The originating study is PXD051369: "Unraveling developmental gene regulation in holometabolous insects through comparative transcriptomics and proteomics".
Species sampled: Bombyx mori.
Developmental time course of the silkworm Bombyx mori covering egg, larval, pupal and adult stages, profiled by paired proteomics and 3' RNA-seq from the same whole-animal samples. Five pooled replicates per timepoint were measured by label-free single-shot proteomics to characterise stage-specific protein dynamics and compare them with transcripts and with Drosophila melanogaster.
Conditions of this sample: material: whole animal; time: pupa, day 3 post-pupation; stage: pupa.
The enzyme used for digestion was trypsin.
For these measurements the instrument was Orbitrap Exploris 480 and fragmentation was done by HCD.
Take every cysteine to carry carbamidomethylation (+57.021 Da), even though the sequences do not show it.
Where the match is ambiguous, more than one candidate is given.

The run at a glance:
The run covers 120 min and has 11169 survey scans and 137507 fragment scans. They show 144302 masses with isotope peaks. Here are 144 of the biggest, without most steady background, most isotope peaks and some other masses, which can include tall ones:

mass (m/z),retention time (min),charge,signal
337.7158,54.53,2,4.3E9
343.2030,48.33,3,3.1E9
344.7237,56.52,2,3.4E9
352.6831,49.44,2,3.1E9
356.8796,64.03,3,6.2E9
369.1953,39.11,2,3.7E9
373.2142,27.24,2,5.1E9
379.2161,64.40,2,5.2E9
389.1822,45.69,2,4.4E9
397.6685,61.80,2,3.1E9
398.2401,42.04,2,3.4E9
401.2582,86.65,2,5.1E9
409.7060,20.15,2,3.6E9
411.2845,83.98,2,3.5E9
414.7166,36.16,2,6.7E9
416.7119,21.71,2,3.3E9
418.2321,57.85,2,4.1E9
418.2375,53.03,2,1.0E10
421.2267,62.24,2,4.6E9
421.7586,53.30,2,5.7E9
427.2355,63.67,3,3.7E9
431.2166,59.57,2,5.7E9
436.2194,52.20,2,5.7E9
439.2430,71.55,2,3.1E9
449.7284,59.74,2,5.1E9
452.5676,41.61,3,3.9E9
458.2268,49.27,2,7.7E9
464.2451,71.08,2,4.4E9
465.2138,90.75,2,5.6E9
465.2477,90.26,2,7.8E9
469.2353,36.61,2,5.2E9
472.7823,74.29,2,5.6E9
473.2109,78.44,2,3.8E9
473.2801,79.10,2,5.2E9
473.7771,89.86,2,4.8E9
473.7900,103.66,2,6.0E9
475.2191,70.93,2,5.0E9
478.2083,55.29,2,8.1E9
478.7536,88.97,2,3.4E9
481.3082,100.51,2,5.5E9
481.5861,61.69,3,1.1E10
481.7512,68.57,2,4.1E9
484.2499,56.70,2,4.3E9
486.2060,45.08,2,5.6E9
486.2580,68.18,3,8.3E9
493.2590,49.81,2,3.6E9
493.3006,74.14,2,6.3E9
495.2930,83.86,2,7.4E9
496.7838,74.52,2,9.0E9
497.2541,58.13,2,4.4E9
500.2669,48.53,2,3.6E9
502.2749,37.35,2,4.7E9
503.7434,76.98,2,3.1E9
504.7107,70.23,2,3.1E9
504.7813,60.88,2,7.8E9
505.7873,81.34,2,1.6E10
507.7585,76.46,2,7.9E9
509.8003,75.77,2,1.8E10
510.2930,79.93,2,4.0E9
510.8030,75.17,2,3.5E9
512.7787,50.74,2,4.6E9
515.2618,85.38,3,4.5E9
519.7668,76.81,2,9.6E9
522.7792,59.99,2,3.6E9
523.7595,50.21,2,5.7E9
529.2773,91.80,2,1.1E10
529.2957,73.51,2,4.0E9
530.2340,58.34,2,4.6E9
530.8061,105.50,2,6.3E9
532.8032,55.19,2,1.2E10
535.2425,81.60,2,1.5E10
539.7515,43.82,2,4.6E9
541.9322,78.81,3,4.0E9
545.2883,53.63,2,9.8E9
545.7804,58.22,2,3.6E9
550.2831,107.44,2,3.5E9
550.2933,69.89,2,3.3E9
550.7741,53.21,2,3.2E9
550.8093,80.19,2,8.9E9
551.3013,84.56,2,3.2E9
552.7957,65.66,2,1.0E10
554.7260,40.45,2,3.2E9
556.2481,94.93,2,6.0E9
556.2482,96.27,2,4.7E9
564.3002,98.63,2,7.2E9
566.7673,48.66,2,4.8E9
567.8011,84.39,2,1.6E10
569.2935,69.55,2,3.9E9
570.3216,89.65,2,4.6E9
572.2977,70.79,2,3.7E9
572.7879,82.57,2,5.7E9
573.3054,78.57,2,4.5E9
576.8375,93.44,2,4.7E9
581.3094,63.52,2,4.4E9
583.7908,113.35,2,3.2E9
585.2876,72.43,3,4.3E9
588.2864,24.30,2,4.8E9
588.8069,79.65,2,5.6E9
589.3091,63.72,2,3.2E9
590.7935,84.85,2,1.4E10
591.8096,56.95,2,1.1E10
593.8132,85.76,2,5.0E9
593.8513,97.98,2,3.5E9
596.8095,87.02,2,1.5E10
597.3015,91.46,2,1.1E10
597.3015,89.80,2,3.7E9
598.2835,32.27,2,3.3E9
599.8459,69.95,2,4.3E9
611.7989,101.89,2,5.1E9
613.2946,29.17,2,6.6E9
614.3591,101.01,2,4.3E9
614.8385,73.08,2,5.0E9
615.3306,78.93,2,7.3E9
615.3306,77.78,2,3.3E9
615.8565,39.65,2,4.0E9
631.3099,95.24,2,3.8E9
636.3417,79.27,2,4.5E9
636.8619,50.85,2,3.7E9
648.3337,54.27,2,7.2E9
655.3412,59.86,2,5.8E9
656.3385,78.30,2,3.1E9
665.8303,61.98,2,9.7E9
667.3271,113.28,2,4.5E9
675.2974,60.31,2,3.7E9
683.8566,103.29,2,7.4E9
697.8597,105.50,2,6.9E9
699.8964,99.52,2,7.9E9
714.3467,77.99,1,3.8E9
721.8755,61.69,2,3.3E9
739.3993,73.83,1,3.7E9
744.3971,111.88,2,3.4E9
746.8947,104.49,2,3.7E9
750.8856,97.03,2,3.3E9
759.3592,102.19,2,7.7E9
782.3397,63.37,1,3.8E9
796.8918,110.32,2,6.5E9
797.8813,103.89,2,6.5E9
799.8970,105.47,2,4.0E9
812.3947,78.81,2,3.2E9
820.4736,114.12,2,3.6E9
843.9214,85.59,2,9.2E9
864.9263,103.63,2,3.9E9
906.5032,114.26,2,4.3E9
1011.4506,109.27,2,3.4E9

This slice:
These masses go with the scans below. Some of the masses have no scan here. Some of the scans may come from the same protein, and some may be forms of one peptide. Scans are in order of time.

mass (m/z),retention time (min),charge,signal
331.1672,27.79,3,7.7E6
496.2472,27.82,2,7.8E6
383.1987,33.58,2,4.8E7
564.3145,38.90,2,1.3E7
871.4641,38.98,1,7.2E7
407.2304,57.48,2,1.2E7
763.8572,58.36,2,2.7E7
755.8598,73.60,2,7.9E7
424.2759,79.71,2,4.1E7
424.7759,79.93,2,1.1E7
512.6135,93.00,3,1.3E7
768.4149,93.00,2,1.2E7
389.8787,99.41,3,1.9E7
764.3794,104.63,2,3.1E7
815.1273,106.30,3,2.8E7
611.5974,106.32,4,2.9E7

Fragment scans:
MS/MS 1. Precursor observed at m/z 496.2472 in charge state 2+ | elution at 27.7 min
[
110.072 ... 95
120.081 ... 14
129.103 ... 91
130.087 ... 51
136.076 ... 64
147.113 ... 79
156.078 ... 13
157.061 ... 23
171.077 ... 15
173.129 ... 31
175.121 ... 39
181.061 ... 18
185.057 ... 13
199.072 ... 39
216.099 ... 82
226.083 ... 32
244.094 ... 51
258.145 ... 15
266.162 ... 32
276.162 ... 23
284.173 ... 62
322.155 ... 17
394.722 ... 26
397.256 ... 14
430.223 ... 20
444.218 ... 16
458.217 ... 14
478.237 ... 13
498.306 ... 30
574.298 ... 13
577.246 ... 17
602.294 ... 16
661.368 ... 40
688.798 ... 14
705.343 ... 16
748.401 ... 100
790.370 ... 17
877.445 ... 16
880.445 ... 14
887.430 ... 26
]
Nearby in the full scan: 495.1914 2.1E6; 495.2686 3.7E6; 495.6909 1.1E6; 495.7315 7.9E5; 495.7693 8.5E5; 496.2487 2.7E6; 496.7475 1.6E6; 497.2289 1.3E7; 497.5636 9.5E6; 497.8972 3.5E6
Peptide call: NESYTLHK
Match confidence: 99%
Protein: 26S proteasome regulatory subunit 8 (101747034, A0A8R1WJE1)
Assigned peaks:
748.401  y6
110.072  imm H
129.103  y1-18
216.099  a2
147.113  y1
136.076  imm Y
284.173  y2
130.087  y1-17
244.094  b2
661.368  y5
226.083  b2-18
266.162  y2-18
498.306  y4
430.223  y7-18^2
877.445  y7
397.256  y3

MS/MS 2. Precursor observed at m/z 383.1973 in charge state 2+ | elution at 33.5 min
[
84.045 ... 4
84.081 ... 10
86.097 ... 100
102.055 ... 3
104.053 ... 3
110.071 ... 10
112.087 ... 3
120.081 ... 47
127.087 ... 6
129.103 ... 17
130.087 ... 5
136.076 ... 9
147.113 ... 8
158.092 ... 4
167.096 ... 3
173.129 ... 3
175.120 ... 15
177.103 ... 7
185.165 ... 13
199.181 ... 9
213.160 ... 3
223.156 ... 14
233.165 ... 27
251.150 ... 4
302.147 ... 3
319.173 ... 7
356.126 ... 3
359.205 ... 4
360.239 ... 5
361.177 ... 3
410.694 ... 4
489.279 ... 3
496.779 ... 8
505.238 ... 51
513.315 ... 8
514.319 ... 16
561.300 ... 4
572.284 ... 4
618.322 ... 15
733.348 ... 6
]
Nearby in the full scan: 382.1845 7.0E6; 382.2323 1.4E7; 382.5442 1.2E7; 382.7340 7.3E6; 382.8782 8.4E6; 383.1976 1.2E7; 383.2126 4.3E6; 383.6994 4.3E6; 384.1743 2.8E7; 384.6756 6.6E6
Peptide call: FIGEGSR
Match confidence: 95%
Protein: 26S proteasome regulatory subunit 8 (101747034, A0A8R1WJE1)
Assigned peaks:
86.097  imm L/I
505.238  y5
120.081  imm F
233.165  a2
175.120  y1
618.322  y6
319.173  y3
84.045  imm E-18
158.092  y1-17
102.055  imm E
302.147  y3-17
112.087  imm R-17

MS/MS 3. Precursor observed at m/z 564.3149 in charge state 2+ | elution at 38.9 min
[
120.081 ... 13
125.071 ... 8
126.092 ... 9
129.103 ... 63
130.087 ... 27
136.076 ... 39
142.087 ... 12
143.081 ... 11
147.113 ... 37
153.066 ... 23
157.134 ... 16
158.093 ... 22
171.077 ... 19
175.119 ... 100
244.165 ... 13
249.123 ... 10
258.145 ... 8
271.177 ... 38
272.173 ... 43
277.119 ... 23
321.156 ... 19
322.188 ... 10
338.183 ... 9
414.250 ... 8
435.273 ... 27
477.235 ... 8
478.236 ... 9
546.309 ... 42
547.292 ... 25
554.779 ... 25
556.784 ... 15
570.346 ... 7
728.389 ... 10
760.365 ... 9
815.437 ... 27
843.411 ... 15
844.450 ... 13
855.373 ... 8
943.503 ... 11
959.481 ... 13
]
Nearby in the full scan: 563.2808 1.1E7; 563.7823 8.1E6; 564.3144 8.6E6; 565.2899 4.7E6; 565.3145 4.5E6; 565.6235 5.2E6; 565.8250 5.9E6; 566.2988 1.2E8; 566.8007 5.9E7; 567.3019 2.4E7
Peptide call: ALQGSTGVAAPR
Match confidence: 99%
Protein: E3 ubiquitin-protein ligase (100272227, A0A8R2C947)
Assigned peaks:
175.119  y1
272.173  y2
815.437  y9
158.093  y1-17
157.134  a2
943.503  y10
414.250  y4
258.145  internal TGV
570.346  y6

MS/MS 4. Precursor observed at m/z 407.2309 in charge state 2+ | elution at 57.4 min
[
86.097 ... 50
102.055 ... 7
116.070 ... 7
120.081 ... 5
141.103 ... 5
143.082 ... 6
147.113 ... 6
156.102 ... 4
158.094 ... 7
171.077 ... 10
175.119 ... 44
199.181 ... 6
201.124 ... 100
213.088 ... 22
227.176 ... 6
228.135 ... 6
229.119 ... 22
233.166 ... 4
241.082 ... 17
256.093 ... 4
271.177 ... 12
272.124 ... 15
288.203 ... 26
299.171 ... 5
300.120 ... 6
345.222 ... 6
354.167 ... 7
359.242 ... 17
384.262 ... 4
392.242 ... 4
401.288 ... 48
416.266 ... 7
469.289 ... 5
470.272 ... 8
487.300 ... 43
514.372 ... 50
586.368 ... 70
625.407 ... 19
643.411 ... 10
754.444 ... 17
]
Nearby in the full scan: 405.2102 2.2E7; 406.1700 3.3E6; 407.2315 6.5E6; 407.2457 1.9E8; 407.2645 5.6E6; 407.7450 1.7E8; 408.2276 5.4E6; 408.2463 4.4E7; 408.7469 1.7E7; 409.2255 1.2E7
Peptide call: no confident match

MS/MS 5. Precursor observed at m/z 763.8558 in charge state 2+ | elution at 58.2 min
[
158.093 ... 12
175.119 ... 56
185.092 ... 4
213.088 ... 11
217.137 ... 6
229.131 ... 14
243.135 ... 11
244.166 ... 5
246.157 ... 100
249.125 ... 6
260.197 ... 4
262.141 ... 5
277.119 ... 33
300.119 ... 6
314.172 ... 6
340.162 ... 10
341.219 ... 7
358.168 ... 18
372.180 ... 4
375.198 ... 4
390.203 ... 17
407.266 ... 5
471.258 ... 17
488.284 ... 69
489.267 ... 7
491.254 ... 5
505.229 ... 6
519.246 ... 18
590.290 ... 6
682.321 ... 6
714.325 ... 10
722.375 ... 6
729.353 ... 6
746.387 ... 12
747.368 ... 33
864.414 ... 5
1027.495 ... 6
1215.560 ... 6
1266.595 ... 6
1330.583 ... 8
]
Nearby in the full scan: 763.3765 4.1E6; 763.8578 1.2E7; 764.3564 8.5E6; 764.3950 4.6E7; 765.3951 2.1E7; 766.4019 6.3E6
Peptide call: VPDSTYEM[Oxidation]VGGLDK
Match confidence: 90%
Protein: 26S proteasome regulatory subunit 8 (101747034, A0A8R1WJE1)
Assigned peaks:
471.258  y5-18
714.325  y13^2
1330.583  y12
489.267  y5
682.321  y13-64^2
1266.595  y12-64
1215.560  y11
864.414  y8
262.141  y2

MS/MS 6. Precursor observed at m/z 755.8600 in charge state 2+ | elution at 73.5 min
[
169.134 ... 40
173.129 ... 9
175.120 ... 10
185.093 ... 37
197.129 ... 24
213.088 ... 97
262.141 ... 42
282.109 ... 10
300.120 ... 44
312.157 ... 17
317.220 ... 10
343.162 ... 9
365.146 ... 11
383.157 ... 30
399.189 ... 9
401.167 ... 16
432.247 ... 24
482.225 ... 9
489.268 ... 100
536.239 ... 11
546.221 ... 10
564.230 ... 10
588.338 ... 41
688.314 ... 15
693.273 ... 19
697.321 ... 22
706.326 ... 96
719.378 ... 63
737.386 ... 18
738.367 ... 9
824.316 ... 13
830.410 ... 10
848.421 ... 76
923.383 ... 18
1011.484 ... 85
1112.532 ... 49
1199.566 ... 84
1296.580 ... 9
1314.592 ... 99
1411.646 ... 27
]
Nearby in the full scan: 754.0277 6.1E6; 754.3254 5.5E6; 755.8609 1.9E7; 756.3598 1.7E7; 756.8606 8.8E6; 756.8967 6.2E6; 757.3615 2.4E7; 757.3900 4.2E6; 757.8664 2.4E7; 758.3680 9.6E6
Relative to scan 5, this peptide measures about 15.99 Da lighter. The peaks in common include that scan's y2 and y5. Moved by the same mass, divided by the ion's charge: that scan's y8 to 848.421, y11 to 1199.566, y12 to 1314.592, y13^2 to 706.326.
Peptide call: VPDSTYEMVGGLDK
Match confidence: 99%
Protein: 26S proteasome regulatory subunit 8 (101747034, A0A8R1WJE1)
Assigned peaks:
489.268  y5
1314.592  y12
213.088  internal PD
706.326  y13^2
1011.484  y9
1199.566  y11
848.421  y8
719.378  y7
1112.532  y10
300.120  internal PDS
262.141  y2
588.338  y6
169.134  a2
185.093  internal PD-28
1411.646  y13
197.129  b2
432.247  y4
697.321  y13-18^2
693.273  internal PDSTYE
923.383  b8
312.157  b3
401.167  internal PDST
282.109  internal PDS-18
564.230  internal PDSTY
830.410  y8-18
1296.580  y12-18
399.189  b4
482.225  b5-18
343.162  internal GGLD

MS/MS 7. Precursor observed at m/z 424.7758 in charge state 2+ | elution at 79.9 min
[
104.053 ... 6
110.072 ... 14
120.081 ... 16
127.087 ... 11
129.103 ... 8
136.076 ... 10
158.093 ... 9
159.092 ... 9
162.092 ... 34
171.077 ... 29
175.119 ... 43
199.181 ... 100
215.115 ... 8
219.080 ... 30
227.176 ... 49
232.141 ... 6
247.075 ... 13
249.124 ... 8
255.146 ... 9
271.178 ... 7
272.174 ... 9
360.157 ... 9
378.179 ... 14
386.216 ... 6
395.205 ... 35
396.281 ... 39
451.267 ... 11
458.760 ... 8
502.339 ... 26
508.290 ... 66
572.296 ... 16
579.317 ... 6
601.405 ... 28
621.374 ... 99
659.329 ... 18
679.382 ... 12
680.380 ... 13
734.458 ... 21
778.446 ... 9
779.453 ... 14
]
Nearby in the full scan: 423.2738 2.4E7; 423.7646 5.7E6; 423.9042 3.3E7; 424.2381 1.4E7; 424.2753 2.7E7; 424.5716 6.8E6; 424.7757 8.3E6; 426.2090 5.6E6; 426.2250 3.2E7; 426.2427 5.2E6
Peptide call: LLILYGR isolated at M+1
Match confidence: 99%
Protein: BRISC and BRCA1-A complex member 1 (A0A8R2DMK8)
Assigned peaks:
199.181  a2
621.374  y5
508.290  y4
227.176  b2
175.119  y1
395.205  y3
734.458  y6
378.179  y3-17
136.076  imm Y
158.093  y1-17
215.115  y2-17
232.141  y2

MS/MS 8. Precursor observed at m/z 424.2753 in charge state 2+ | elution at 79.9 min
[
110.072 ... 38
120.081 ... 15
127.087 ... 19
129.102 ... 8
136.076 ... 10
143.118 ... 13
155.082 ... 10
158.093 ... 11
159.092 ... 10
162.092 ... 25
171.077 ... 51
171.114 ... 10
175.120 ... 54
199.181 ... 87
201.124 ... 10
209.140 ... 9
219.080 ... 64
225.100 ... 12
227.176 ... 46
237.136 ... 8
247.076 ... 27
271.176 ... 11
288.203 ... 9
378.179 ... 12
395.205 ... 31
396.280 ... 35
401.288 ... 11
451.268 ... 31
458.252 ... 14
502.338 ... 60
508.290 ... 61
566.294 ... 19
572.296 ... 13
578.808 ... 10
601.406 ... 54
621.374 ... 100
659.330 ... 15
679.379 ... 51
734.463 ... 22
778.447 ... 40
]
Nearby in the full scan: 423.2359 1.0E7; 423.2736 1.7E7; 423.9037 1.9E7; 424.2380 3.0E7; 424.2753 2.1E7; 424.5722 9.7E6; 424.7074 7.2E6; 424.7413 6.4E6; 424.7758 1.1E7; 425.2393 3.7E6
Peptide call: LLILYGR
Match confidence: 95%
Protein: BRISC and BRCA1-A complex member 1 (A0A8R2DMK8)
Assigned peaks:
621.374  y5
199.181  a2
508.290  y4
175.120  y1
227.176  b2
395.205  y3
734.463  y6
378.179  y3-17
158.093  y1-17
136.076  imm Y

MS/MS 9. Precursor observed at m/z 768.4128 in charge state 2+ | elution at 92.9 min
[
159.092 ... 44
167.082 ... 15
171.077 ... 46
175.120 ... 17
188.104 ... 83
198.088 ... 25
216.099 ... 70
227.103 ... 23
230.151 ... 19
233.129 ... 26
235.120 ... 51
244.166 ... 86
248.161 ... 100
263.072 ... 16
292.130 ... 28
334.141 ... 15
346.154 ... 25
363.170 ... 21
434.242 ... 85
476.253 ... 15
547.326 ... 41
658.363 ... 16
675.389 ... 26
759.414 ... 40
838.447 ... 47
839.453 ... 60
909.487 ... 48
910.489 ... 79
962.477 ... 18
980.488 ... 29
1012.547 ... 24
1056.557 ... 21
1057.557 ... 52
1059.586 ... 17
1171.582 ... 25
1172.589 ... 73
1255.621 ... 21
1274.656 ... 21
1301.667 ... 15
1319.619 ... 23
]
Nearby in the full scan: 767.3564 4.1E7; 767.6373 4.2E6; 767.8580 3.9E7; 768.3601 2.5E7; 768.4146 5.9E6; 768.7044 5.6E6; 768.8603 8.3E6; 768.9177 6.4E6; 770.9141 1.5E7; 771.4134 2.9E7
Peptide call: HPELFDALGIAQPK
Match confidence: 90%
Protein: 26S proteasome regulatory subunit 8 (101747034, A0A8R1WJE1)
Assigned peaks:
244.166  y2
235.120  b2
759.414  prec-18^2
980.488  b9
346.154  b3-18
1274.656  b12-18
962.477  b9-18
1059.586  y10
Likely also present: NTM[Oxidation]DFAYQLWTK/2 at m/z 767.36, with b2 216.099, y2 248.161, y3 434.242, y4 547.326, y6 838.447, y7 909.487, y8 1056.557, y9 1171.582

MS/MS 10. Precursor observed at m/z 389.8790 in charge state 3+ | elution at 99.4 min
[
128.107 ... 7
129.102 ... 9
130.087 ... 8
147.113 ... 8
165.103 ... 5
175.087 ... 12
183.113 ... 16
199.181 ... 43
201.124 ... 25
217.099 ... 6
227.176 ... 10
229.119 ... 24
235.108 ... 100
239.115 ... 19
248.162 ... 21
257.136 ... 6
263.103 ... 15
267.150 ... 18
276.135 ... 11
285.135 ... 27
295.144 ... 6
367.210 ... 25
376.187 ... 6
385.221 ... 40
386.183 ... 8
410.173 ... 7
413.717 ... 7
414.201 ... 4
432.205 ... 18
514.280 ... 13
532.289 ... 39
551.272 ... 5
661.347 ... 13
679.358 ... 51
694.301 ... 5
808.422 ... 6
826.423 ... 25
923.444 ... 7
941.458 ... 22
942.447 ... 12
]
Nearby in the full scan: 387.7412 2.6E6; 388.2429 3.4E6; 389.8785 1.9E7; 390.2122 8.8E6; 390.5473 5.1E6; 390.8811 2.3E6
Peptide call: ILDFFFHTK
Match confidence: 99%
Protein: BRISC and BRCA1-A complex member 1 (A0A8R2DMK8)
Assigned peaks:
235.108  internal DF-28
679.358  y5
199.181  a2
385.221  y3
532.289  y4
285.135  internal FH
201.124  internal LD-28
367.210  y3-18
826.423  y6
229.119  internal LD
941.458  y7
248.162  y2
239.115  internal HT
432.205  internal FFH
267.150  internal FF-28
263.103  internal DF
514.280  y4-18
661.347  y5-18
227.176  b2
129.102  y1-18
147.113  y1
386.183  internal FHT
130.087  y1-17
923.444  y7-18
410.173  internal DFF
413.717  y6^2
295.144  internal FF
376.187  internal LDF
808.422  y6-18

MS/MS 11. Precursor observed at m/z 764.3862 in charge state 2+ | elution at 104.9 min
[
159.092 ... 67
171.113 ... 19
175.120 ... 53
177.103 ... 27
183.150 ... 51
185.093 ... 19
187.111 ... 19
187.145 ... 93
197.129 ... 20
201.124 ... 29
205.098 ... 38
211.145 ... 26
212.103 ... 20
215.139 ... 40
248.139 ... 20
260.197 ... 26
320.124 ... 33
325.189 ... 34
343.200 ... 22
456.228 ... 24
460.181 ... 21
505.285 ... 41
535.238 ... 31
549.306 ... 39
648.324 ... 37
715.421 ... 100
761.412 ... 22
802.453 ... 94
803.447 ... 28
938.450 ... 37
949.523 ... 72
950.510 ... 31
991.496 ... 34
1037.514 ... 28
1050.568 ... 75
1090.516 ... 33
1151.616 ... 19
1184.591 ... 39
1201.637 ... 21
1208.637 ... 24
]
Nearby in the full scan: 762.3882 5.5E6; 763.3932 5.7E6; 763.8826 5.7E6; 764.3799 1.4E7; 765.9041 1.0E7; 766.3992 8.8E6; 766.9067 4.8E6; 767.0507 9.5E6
Peptide call: FGDGTTFSPINMLK
Match confidence: 90%
Protein: BRISC and BRCA1-A complex member 1 (A0A8R2DMK8)
Assigned peaks:
715.421  y6
802.453  y7
1050.568  y9
949.523  y8
505.285  y4
205.098  b2
325.189  internal PIN
320.124  b3
177.103  a2
260.197  y2
456.228  internal PINM
1208.637  y11
460.181  b5-18
1151.616  y10

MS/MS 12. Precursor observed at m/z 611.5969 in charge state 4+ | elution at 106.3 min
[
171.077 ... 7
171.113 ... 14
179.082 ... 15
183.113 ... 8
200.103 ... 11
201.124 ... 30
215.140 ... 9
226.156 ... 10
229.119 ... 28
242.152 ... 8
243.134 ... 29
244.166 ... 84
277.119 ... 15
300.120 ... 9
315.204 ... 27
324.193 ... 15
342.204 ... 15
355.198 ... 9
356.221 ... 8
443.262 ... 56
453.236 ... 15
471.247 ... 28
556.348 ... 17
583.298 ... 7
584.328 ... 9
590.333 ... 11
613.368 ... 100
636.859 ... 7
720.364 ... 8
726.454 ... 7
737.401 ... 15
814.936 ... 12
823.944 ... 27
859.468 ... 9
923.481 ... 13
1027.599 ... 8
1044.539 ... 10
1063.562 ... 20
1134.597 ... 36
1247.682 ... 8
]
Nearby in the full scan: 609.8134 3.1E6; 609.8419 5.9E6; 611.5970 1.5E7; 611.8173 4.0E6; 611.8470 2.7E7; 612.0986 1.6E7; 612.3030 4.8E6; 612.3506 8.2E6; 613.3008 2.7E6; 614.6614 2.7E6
Peptide call: EVIELPVKHPELFDALGIAQPK
Match confidence: 90%
Protein: 26S proteasome regulatory subunit 8 (101747034, A0A8R1WJE1)
Assigned peaks:
613.368  y6
244.166  y2
443.262  y4
201.124  a2
243.134  internal IE
471.247  b4
229.119  b2
823.944  b14^2
556.348  y5
324.193  b3-18
453.236  b4-18
342.204  b3
171.113  internal LG
814.936  b14-18^2
200.103  internal AQ
226.156  y2-18
859.468  b15^2
355.198  y3-17
584.328  b5
215.140  internal IE-28
1027.599  b9-18
242.152  internal ALG
356.221  internal IEL
726.454  y7

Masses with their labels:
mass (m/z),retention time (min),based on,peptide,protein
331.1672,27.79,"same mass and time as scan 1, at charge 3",NESYTLHK,26S proteasome regulatory subunit 8 (A0A8R1WJE1)
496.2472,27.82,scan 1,NESYTLHK,26S proteasome regulatory subunit 8 (A0A8R1WJE1)
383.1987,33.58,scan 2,FIGEGSR,26S proteasome regulatory subunit 8 (A0A8R1WJE1)
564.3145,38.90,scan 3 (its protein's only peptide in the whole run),ALQGSTGVAAPR,E3 ubiquitin-protein ligase (A0A8R2C947) (rests on one peptide)
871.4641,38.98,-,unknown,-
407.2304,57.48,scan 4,unknown,-
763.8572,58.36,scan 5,VPDSTYEM[Oxidation]VGGLDK,26S proteasome regulatory subunit 8 (A0A8R1WJE1)
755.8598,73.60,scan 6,VPDSTYEMVGGLDK,26S proteasome regulatory subunit 8 (A0A8R1WJE1)
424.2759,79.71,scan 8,LLILYGR,BRISC and BRCA1-A complex member 1 (A0A8R2DMK8)
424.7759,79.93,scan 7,LLILYGR isolated at M+1,BRISC and BRCA1-A complex member 1 (A0A8R2DMK8)
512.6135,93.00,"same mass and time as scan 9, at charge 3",HPELFDALGIAQPK,26S proteasome regulatory subunit 8 (A0A8R1WJE1)
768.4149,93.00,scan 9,HPELFDALGIAQPK,26S proteasome regulatory subunit 8 (A0A8R1WJE1)
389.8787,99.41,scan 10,ILDFFFHTK,BRISC and BRCA1-A complex member 1 (A0A8R2DMK8)
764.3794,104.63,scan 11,FGDGTTFSPINMLK,BRISC and BRCA1-A complex member 1 (A0A8R2DMK8)
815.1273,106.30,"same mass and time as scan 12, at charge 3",EVIELPVKHPELFDALGIAQPK,26S proteasome regulatory subunit 8 (A0A8R1WJE1)
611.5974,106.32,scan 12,EVIELPVKHPELFDALGIAQPK,26S proteasome regulatory subunit 8 (A0A8R1WJE1)

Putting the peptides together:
- Scans 1, 2, 5, 6, 9 and 12: 5 peptides of 26S proteasome regulatory subunit 8 (101747034, A0A8R1WJE1). These scans cover residues 115-122, 140-153, 160-181 and 220-226 of its 403 residues.
- Scans 7, 8, 10 and 11: 3 peptides of BRISC and BRCA1-A complex member 1 (A0A8R2DMK8). These scans cover residues 87-100, 102-110 and 192-198 of its 293 residues.